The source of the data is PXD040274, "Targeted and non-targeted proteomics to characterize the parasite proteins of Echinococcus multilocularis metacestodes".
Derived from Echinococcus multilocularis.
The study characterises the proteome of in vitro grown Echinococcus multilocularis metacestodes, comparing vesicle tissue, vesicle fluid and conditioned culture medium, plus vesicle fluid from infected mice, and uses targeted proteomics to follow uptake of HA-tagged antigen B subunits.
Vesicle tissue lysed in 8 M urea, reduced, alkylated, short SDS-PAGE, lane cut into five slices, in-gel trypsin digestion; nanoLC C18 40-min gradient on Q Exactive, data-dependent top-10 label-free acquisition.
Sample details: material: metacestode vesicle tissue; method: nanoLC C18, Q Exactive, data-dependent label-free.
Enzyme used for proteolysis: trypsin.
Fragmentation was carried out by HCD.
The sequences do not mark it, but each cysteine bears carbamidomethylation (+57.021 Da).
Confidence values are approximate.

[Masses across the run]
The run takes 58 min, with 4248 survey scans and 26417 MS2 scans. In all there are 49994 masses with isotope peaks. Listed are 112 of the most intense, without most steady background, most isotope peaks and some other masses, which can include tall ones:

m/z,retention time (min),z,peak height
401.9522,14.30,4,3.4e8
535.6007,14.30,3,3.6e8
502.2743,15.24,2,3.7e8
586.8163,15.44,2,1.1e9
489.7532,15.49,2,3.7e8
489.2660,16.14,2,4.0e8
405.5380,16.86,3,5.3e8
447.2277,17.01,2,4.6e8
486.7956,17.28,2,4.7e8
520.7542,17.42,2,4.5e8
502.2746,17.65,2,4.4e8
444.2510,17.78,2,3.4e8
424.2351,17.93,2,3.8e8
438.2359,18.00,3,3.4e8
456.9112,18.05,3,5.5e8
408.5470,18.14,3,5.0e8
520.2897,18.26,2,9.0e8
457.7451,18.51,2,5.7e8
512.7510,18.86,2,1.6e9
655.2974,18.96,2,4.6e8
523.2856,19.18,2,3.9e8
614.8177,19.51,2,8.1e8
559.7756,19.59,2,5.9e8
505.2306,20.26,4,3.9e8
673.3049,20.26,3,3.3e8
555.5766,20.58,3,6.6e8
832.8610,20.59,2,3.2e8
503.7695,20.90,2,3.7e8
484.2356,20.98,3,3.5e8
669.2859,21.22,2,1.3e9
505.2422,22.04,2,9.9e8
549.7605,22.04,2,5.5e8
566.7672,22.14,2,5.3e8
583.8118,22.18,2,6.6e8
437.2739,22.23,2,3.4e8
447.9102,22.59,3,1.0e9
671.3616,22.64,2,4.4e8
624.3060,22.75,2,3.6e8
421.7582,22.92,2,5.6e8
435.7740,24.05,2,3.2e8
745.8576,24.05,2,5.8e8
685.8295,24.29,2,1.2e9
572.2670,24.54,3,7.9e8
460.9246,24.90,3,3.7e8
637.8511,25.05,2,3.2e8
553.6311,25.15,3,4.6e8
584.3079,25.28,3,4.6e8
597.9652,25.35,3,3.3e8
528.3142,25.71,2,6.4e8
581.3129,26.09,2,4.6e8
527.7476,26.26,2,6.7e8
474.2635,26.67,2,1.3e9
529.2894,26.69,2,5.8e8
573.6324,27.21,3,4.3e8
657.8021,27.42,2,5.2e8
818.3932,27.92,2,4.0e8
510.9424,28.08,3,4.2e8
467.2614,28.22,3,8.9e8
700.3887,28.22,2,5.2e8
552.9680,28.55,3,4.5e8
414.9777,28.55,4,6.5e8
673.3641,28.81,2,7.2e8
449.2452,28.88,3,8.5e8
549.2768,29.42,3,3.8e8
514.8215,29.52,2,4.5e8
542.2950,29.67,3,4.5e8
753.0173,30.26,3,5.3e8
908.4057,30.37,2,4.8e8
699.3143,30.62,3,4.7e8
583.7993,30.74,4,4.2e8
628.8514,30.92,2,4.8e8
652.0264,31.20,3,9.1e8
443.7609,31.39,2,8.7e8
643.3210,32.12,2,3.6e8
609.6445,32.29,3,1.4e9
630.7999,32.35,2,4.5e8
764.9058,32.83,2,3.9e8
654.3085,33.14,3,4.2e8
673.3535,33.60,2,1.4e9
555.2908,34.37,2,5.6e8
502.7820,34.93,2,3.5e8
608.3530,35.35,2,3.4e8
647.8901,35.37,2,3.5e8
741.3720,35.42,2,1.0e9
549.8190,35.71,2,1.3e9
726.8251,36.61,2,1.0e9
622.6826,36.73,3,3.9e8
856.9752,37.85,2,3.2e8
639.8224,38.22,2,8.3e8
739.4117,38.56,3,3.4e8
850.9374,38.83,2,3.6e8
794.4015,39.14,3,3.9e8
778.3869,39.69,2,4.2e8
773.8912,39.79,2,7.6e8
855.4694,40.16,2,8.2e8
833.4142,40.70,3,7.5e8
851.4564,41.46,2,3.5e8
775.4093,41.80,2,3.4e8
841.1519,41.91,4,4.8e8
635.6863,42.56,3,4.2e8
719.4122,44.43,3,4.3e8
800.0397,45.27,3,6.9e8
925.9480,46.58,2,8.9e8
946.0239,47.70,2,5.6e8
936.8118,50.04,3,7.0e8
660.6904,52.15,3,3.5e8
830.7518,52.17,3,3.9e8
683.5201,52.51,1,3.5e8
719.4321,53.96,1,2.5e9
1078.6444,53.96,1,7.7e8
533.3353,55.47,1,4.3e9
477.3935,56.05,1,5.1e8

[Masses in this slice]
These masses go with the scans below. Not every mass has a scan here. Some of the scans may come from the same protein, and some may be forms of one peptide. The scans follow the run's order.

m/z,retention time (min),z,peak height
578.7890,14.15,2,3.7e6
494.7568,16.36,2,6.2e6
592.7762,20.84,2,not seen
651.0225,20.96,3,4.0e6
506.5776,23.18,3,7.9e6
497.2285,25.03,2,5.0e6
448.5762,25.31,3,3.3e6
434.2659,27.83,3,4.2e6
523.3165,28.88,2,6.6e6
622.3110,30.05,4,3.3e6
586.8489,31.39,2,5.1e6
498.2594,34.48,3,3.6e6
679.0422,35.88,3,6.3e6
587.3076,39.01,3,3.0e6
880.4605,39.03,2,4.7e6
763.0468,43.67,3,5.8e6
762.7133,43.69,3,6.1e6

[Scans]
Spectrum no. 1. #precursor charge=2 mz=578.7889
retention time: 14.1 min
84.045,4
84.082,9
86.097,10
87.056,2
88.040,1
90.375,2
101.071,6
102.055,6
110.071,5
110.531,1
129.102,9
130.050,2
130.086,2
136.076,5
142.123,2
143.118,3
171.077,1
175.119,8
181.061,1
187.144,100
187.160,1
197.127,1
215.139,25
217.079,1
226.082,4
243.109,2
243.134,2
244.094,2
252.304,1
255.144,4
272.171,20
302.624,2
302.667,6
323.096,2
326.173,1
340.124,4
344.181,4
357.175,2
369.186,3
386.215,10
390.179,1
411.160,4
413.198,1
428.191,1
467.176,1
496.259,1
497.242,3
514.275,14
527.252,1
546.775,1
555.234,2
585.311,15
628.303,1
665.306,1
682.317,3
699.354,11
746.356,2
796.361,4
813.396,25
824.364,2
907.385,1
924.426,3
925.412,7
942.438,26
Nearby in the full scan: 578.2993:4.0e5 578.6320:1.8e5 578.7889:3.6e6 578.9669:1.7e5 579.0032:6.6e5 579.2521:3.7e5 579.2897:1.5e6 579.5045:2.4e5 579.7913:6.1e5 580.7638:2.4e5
Proposed peptide: TLENNAQNPR
Match probability: 99%
Ions assigned: 175.119 [y1], 272.171 [y2], 386.215 [y3], 514.275 [y4], 585.311 [y5], 699.354 [y6], 813.396 [y7], 942.438 [y8], 215.139 [b2], 344.181 [b3], 255.144 [y2-NH3], 369.186 [y3-NH3], 497.242 [y4-NH3], 924.426 [y8-H2O], 925.412 [y8-NH3], 197.127 [b2-H2O], 326.173 [b3-H2O], 187.144 [a2], 226.082 [int EN-H2O], 243.109 [int QN], 243.134 [int LE], 244.094 [int EN], 357.175 [int LEN], 428.191 [int NNAQ], 84.045 [immonium E-H2O], 86.097 [immonium L/I], 87.056 [immonium N], 101.071 [immonium Q], 102.055 [immonium E]

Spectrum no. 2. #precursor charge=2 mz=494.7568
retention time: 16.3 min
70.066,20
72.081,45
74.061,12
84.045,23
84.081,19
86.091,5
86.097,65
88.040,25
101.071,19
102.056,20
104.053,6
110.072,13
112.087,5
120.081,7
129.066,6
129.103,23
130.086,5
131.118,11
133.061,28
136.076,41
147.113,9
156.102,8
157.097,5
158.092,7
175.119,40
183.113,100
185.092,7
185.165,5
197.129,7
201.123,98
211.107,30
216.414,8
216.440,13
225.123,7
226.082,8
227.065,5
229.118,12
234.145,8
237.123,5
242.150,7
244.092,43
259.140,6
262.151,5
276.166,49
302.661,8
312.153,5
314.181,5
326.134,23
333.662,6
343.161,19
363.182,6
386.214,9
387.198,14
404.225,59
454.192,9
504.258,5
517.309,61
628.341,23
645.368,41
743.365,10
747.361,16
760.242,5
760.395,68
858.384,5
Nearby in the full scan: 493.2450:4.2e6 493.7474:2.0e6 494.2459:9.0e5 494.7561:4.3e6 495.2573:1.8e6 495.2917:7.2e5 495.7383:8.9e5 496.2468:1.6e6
Proposed peptide: EVDQLQTR
Match probability: 99%
Ions assigned: 175.119 [y1], 276.166 [y2], 404.225 [y3], 517.309 [y4], 645.368 [y5], 760.395 [y6], 229.118 [b2], 158.092 [y1-NH3], 259.140 [y2-NH3], 386.214 [y3-H2O], 387.198 [y3-NH3], 628.341 [y5-NH3], 314.181 [y5-H2O²⁺], 743.365 [y6-NH3], 211.107 [b2-H2O], 326.134 [b3-H2O], 454.192 [b4-H2O], 102.056 [a1], 201.123 [a2], 242.150 [int QL], 244.092 [int DQ], 343.161 [int VDQ], 72.081 [immonium V], 74.061 [immonium T], 84.045 [immonium E-H2O], 86.097 [immonium L/I], 88.040 [immonium D], 101.071 [immonium Q], 112.087 [immonium R-NH3]

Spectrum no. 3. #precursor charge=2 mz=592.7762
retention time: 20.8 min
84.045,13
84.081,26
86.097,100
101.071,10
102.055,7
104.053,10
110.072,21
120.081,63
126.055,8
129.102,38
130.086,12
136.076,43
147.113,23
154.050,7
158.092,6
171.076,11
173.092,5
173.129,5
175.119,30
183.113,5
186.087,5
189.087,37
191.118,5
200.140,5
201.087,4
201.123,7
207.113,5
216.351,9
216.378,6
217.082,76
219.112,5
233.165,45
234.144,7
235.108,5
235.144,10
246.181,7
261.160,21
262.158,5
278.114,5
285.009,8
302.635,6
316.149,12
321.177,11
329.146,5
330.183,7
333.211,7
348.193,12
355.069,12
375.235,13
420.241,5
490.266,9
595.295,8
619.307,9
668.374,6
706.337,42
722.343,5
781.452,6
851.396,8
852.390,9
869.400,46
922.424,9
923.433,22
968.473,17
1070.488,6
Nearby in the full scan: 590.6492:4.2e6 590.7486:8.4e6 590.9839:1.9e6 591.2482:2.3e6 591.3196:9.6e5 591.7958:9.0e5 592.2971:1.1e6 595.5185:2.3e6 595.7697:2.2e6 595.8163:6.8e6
Proposed peptide: SEVYSEDLSR
Match probability: 99%
Ions assigned: 175.119 [y1], 375.235 [y3], 490.266 [y4], 619.307 [y5], 706.337 [y6], 869.400 [y7], 968.473 [y8], 217.082 [b2], 316.149 [b3], 158.092 [y1-NH3], 851.396 [y7-H2O], 189.087 [a2], 173.129 [int LS-CO], 183.113 [int LS-H2O], 201.123 [int LS], 84.045 [immonium E-H2O], 86.097 [immonium L/I], 102.055 [immonium E], 136.076 [immonium Y]

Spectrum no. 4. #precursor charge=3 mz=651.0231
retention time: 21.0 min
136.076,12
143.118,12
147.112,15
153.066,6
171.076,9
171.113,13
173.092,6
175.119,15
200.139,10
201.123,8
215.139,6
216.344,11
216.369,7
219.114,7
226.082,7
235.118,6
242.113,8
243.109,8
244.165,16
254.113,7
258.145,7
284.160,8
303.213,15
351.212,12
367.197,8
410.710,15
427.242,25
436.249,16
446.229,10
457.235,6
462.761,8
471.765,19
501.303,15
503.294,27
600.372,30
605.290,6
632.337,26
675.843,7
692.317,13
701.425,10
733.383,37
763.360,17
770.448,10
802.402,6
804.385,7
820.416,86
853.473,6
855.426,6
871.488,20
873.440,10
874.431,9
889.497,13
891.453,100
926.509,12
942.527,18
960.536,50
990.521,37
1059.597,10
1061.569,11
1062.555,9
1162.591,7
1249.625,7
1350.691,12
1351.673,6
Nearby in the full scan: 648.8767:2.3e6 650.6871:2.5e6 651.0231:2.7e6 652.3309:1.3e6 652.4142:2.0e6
Proposed peptide: KATSLVTSTAVASTEAERK selected as M+1
Match probability: 99%
Ions assigned: 147.112 [y1], 303.213 [y2], 503.294 [y4], 632.337 [y5], 733.383 [y6], 367.197 [y6²⁺], 820.416 [y7], 410.710 [y7²⁺], 891.453 [y8], 446.229 [y8²⁺], 990.521 [y9], 1249.625 [y12], 1350.691 [y13], 675.843 [y13²⁺], 200.139 [b2], 501.303 [b5], 600.372 [b6], 701.425 [b7], 351.212 [b7²⁺], 889.497 [b9], 960.536 [b10], 1059.597 [b11], 802.402 [y7-H2O], 873.440 [y8-H2O], 874.431 [y8-NH3], 284.160 [b3-NH3], 770.448 [b8-H2O], 871.488 [b9-H2O], 436.249 [b9-H2O²⁺], 942.527 [b10-H2O], 471.765 [b10-H2O²⁺], 143.118 [int AV-CO], 171.113 [int AV], 173.092 [int AT], 201.123 [int SL], 258.145 [int VAS]

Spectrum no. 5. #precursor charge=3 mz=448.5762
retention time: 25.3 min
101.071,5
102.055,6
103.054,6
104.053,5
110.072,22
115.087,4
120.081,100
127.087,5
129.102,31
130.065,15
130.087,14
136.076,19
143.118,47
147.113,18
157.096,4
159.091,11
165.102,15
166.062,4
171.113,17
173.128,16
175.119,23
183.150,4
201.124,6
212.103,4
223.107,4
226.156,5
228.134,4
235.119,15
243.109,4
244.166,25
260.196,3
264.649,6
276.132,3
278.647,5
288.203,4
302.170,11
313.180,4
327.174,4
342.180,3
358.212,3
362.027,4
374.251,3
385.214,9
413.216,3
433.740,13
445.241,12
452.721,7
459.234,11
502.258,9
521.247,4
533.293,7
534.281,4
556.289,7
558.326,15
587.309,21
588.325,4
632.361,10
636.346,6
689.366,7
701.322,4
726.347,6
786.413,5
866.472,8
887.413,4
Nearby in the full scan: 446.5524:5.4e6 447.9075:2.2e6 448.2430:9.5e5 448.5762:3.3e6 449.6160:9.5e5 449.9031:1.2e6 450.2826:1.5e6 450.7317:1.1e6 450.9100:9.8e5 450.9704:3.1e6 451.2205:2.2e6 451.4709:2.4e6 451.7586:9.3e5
Proposed peptide: AVGIVWDANSRR
Match probability: 99%
Ions assigned: 175.119 [y1], 302.170 [y5²⁺], 452.721 [y7²⁺], 502.258 [y8²⁺], 587.309 [y10²⁺], 171.113 [b2], 228.134 [b3], 887.413 [y7-NH3], 143.118 [a2], 159.091 [immonium W]

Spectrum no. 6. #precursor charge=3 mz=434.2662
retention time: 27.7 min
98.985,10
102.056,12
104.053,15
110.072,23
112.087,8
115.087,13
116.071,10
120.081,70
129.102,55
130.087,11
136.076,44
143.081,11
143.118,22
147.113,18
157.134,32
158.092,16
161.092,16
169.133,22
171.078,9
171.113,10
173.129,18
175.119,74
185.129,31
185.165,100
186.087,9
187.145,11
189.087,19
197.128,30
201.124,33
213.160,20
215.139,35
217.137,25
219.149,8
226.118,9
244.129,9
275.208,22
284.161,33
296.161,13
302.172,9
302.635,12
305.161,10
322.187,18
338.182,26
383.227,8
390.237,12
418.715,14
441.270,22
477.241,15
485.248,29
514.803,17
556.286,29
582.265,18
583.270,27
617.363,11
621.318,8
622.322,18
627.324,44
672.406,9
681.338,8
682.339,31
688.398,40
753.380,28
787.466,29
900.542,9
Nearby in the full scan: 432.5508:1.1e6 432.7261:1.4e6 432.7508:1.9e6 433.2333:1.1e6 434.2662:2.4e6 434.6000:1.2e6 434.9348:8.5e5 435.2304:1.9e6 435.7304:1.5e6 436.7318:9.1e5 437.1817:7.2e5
Proposed peptide: VITSLVANIDKK
Match probability: 99%
Ions assigned: 147.113 [y1], 275.208 [y2], 390.237 [y3], 617.363 [y5], 688.398 [y6], 787.466 [y7], 213.160 [b2], 129.102 [y1-H2O], 130.087 [y1-NH3], 383.227 [b4-H2O], 185.165 [a2]

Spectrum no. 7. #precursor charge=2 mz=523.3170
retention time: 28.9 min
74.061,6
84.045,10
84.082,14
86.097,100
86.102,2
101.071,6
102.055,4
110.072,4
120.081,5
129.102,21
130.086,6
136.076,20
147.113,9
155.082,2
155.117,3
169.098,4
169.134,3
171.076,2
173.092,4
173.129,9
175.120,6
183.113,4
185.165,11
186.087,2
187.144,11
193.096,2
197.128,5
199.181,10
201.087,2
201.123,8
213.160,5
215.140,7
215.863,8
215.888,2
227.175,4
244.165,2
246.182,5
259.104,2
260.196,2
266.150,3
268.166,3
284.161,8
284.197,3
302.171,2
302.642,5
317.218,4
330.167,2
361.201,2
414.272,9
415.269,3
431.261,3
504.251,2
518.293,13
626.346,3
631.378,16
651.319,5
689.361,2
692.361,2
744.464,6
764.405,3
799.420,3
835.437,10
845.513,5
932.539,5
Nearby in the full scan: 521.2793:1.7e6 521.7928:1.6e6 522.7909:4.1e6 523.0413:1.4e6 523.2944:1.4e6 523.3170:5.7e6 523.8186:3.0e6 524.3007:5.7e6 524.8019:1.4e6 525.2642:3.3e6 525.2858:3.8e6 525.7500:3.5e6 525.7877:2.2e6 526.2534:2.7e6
Proposed peptide: LSTLLSNGLK
Match probability: 99%
Ions assigned: 147.113 [y1], 260.196 [y2], 317.218 [y3], 431.261 [y4], 518.293 [y5], 631.378 [y6], 744.464 [y7], 845.513 [y8], 932.539 [y9], 201.123 [b2], 302.171 [b3], 129.102 [y1-H2O], 130.086 [y1-NH3], 183.113 [b2-H2O], 284.161 [b3-H2O], 173.129 [a2], 187.144 [int TL-CO], 197.128 [int TL-H2O], 199.181 [int LL-CO], 215.140 [int TL], 227.175 [int LL], 259.104 [int SNG], 74.061 [immonium T], 84.082 [immonium K-NH3], 86.097 [immonium L/I]
Likely co-fragmented peptide: IVAIFNAGSR (2+, m/z 524.30): 175.120 [y1], 213.160 [b2], 284.197 [b3], 504.251 [y5], 651.319 [y6], 764.405 [y7], 835.437 [y8]

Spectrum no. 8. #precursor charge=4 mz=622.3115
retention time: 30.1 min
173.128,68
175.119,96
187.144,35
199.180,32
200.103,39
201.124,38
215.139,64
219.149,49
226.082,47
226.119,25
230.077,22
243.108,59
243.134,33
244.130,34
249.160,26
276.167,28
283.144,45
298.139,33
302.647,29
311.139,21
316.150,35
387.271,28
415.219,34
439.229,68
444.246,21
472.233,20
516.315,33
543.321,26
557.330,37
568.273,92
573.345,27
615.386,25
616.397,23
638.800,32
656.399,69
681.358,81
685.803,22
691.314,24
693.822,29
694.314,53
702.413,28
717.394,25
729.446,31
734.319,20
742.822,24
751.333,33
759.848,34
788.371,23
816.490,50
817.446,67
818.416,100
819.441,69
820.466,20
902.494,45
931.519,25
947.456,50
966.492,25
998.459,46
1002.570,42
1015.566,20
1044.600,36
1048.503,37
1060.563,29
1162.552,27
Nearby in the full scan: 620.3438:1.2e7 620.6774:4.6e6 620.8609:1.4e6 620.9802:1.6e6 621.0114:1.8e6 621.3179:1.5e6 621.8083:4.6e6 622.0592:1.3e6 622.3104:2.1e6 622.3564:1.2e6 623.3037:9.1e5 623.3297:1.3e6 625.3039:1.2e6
Proposed peptide: IKDSLVYFNQNNTEHLEYTR selected as M+2
Match probability: 99%
Ions assigned: 175.119 [y1], 276.167 [y2], 439.229 [y3], 568.273 [y4], 681.358 [y5], 818.416 [y6], 947.456 [y7], 1048.503 [y8], 1162.552 [y9], 638.800 [y10²⁺], 759.848 [y12²⁺], 444.246 [b4], 557.330 [b5], 656.399 [b6], 693.822 [y11-H2O²⁺], 694.314 [y11-NH3²⁺], 751.333 [y12-NH3²⁺], 298.139 [int DSL-H2O], 316.150 [int DSL], 415.219 [int DSLV]

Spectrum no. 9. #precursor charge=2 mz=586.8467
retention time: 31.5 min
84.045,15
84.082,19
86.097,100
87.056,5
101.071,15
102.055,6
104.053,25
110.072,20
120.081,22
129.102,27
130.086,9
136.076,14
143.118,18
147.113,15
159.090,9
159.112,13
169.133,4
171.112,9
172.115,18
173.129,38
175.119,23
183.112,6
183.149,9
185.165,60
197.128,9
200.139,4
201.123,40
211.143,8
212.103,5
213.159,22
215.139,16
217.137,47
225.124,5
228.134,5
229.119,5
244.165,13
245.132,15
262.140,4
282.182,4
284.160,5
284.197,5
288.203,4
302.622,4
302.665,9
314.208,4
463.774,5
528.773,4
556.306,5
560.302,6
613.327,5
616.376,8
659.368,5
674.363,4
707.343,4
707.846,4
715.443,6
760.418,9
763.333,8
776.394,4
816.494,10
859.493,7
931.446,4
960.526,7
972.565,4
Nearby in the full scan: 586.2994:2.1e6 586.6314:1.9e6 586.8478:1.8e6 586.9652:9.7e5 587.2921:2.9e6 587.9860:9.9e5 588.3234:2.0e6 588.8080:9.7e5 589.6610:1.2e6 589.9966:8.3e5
Against scan 6, this peptide measures about 128.10 Da lighter. The peaks in common include that scan's b2 and y1. Moved by the same mass: scan 6's y3 to 262.140 (y2 here), y6 to 560.302 (y5 here), y7 to 659.368 (y6 here).
Proposed peptide: VITSLVANIDK
Match probability: 85%
Ions assigned: 147.113 [y1], 262.140 [y2], 560.302 [y5], 659.368 [y6], 859.493 [y8], 960.526 [y9], 213.159 [b2], 314.208 [b3], 129.102 [y1-H2O], 130.086 [y1-NH3], 185.165 [a2], 284.197 [int LVA], 84.082 [immonium K-NH3], 86.097 [immonium L/I], 87.056 [immonium N]

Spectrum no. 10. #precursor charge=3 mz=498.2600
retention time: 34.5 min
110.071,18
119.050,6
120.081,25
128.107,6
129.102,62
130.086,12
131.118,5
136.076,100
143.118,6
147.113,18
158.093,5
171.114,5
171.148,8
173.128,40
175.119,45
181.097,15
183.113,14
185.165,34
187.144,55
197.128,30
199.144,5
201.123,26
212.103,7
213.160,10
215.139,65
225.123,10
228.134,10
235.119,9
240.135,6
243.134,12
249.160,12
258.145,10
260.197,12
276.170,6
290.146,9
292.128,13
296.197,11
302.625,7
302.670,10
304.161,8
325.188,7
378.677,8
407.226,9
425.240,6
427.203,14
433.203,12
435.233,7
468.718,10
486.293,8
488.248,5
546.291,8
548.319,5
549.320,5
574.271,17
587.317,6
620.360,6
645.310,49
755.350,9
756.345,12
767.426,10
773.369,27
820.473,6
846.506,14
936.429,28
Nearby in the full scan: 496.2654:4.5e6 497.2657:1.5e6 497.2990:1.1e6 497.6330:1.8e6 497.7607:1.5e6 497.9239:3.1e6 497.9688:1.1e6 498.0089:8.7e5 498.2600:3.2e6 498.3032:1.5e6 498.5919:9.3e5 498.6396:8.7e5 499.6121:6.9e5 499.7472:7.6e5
Proposed peptide: ELVTLYQAFHDR selected as M+1
Match probability: 99%
Ions assigned: 175.119 [y1], 290.146 [y2], 427.203 [y3], 574.271 [y4], 645.310 [y5], 773.369 [y6], 936.429 [y7], 468.718 [y7²⁺], 243.134 [b2], 158.093 [y1-NH3], 755.350 [y6-H2O], 756.345 [y6-NH3], 378.677 [y6-NH3²⁺], 225.123 [b2-H2O], 425.240 [b4-H2O], 215.139 [a2], 173.128 [int VT-CO], 183.113 [int VT-H2O], 185.165 [int LV-CO], 201.123 [int VT], 213.160 [int LV], 292.128 [int YQ], 110.071 [immonium H], 120.081 [immonium F], 136.076 [immonium Y]

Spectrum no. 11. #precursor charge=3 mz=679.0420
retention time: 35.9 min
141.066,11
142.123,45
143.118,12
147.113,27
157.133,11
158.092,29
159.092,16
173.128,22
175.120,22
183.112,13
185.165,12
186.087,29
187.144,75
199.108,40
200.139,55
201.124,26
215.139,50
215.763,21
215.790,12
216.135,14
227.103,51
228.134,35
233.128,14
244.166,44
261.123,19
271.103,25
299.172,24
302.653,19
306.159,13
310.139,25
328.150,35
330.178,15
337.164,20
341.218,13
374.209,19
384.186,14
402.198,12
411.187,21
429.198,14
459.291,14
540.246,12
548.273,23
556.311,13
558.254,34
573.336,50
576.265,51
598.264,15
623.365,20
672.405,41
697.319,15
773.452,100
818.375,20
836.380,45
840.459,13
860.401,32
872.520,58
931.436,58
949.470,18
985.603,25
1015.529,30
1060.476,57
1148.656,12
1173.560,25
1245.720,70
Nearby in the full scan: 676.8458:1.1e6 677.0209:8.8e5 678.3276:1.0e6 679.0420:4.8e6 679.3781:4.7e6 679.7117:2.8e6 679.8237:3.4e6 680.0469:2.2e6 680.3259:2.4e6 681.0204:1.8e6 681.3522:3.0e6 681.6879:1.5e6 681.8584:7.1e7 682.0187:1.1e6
Proposed peptide: ITPETTFPYLVTVNSKPK
Match probability: 99%
Ions assigned: 147.113 [y1], 244.166 [y2], 459.291 [y4], 573.336 [y5], 672.405 [y6], 773.452 [y7], 872.520 [y8], 985.603 [y9], 1245.720 [y11], 623.365 [y11²⁺], 215.139 [b2], 556.311 [y5-NH3], 187.144 [a2], 310.139 [int TPE-H2O], 328.150 [int TPE], 330.178 [int NSK], 374.209 [int PYL], 402.198 [int TVNS], 429.198 [int TPET], 576.265 [int PETTF]

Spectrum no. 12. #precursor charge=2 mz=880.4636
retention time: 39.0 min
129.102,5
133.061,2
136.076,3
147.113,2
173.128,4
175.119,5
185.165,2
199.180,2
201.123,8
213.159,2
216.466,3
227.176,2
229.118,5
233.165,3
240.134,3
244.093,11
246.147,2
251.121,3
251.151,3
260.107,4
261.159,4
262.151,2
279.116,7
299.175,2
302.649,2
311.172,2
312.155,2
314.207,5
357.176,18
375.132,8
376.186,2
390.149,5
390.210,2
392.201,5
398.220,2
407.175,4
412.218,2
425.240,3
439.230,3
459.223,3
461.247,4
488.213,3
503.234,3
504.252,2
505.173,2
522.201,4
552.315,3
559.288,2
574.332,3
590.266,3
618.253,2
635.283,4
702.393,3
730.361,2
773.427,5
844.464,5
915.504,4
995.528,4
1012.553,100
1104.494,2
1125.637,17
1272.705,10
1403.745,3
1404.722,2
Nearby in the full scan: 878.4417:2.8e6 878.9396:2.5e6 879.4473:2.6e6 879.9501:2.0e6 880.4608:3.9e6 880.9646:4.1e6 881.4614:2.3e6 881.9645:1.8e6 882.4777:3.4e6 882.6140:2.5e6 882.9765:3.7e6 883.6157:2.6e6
Proposed peptide: LDQMFLPAAAQIAQSR
Match probability: 99%
Ions assigned: 175.119 [y1], 262.151 [y2], 390.210 [y3], 461.247 [y4], 574.332 [y5], 702.393 [y6], 773.427 [y7], 844.464 [y8], 915.504 [y9], 1012.553 [y10], 1125.637 [y11], 1272.705 [y12], 1403.745 [y13], 229.118 [b2], 357.176 [b3], 488.213 [b4], 635.283 [b5], 995.528 [y10-NH3], 618.253 [b5-NH3], 730.361 [b6-H2O], 201.123 [a2], 233.165 [int FL-CO], 240.134 [int PAA], 244.093 [int DQ], 251.121 [int MF-CO], 260.107 [int QM], 261.159 [int FL], 279.116 [int MF], 311.172 [int PAAA], 375.132 [int DQM], 392.201 [int MFL], 407.175 [int QMF], 439.230 [int PAAAQ], 522.201 [int DQMF], 552.315 [int PAAAQI]

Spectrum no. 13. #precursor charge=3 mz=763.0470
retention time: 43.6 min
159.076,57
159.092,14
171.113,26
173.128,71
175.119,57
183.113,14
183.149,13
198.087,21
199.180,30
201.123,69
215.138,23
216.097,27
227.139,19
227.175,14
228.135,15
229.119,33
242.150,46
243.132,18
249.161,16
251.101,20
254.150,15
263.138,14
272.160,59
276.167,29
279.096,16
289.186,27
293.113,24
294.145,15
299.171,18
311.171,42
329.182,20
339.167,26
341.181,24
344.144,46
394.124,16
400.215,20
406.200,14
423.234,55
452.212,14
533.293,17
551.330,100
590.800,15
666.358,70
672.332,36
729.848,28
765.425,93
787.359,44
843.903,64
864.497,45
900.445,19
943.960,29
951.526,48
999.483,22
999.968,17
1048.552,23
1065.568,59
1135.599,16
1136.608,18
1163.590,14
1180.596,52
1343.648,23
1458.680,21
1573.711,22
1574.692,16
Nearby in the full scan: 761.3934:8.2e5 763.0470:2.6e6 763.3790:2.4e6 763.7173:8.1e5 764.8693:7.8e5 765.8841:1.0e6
Proposed peptide: TGLQSILDDYDNSVVDKFTR selected as M+1
Match probability: 99%
Ions assigned: 175.119 [y1], 276.167 [y2], 423.234 [y3], 551.330 [y4], 666.358 [y5], 765.425 [y6], 864.497 [y7], 951.526 [y8], 1065.568 [y9], 533.293 [y9²⁺], 1180.596 [y10], 590.800 [y10²⁺], 1343.648 [y11], 672.332 [y11²⁺], 1458.680 [y12], 729.848 [y12²⁺], 1573.711 [y13], 787.359 [y13²⁺], 843.903 [y14²⁺], 900.445 [y15²⁺], 943.960 [y16²⁺], 159.076 [b2], 272.160 [b3], 400.215 [b4], 999.483 [y17-NH3²⁺], 254.150 [b3-H2O], 171.113 [int GL], 173.128 [int SI-CO], 183.113 [int SI-H2O], 198.087 [int QS-H2O], 199.180 [int IL-CO], 201.123 [int SI], 216.097 [int QS], 227.175 [int IL], 229.119 [int LD], 242.150 [int LQ], 251.101 [int DY-CO], 279.096 [int DY], 299.171 [int GLQ], 311.171 [int LQS-H2O], 329.182 [int LQS], 344.144 [int LDD], 394.124 [int DDY]

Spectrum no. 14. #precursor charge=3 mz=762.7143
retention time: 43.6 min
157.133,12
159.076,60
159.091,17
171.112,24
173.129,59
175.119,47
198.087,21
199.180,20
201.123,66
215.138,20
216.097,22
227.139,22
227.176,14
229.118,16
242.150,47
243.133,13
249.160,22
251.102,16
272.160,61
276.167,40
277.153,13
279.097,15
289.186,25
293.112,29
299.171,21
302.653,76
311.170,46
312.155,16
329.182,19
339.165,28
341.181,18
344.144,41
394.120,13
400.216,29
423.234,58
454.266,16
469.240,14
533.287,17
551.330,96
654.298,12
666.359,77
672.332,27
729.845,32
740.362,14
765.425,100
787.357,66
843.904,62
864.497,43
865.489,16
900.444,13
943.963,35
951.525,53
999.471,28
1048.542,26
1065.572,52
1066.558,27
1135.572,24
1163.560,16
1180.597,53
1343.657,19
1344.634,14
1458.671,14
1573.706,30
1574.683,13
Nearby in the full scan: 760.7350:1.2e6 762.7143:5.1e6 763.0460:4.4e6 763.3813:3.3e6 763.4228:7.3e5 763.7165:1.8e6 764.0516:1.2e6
Proposed peptide: TGLQSILDDYDNSVVDKFTR
Match probability: 99%
Ions assigned: 175.119 [y1], 276.167 [y2], 423.234 [y3], 551.330 [y4], 666.359 [y5], 765.425 [y6], 864.497 [y7], 951.525 [y8], 1065.572 [y9], 533.287 [y9²⁺], 1180.597 [y10], 1343.657 [y11], 672.332 [y11²⁺], 1458.671 [y12], 729.845 [y12²⁺], 1573.706 [y13], 787.357 [y13²⁺], 843.904 [y14²⁺], 900.444 [y15²⁺], 943.963 [y16²⁺], 159.076 [b2], 272.160 [b3], 400.216 [b4], 1048.542 [y9-NH3], 1163.560 [y10-NH3], 999.471 [y17-NH3²⁺], 469.240 [b5-H2O], 171.112 [int GL], 173.129 [int SI-CO], 198.087 [int QS-H2O], 199.180 [int IL-CO], 201.123 [int SI], 216.097 [int QS], 227.176 [int IL], 229.118 [int LD], 242.150 [int LQ], 251.102 [int DY-CO], 279.097 [int DY], 299.171 [int GLQ], 311.170 [int LQS-H2O], 329.182 [int LQS], 344.144 [int LDD]

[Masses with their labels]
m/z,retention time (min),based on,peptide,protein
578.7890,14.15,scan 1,TLENNAQNPR,Exocyst complex component 7 (A0A068Y494)
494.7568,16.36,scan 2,EVDQLQTR,Exocyst complex component 7 (A0A068Y494)
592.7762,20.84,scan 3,SEVYSEDLSR,Exocyst complex component 7 (A0A068Y494)
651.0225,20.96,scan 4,KATSLVTSTAVASTEAERK selected as M+1,Exocyst complex component 7 (A0A068Y494)
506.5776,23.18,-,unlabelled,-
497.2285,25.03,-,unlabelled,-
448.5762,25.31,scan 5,AVGIVWDANSRR,Exocyst complex component 7 (A0A068Y494)
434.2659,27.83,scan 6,VITSLVANIDKK,Exocyst complex component 7 (A0A068Y494)
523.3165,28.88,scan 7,LSTLLSNGLK,Exocyst complex component 7 (A0A068Y494)
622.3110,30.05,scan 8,IKDSLVYFNQNNTEHLEYTR selected as M+2,Exocyst complex component 7 (A0A068Y494)
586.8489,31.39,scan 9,VITSLVANIDK,Exocyst complex component 7 (A0A068Y494)
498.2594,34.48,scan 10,ELVTLYQAFHDR selected as M+1,Exocyst complex component 7 (A0A068Y494)
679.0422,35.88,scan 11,ITPETTFPYLVTVNSKPK,Exocyst complex component 7 (A0A068Y494)
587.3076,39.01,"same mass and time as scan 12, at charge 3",LDQMFLPAAAQIAQSR,Exocyst complex component 7 (A0A068Y494)
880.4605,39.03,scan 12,LDQMFLPAAAQIAQSR,Exocyst complex component 7 (A0A068Y494)
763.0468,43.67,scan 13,TGLQSILDDYDNSVVDKFTR selected as M+1,Exocyst complex component 7 (A0A068Y494)
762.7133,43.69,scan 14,TGLQSILDDYDNSVVDKFTR,Exocyst complex component 7 (A0A068Y494)

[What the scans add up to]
- Scans 1, 2, 3, 4, 5, 6, 7, 8, 9, 10, 11, 12, 13 and 14: 13 peptides of Exocyst complex component 7 (EmuJ_000685800, A0A068Y494). These scans cover residues 53-60, 106-135, 204-222, 274-283, 306-317, 502-519, 532-553, 571-590, 671-682 and 707-722 of its 723 residues.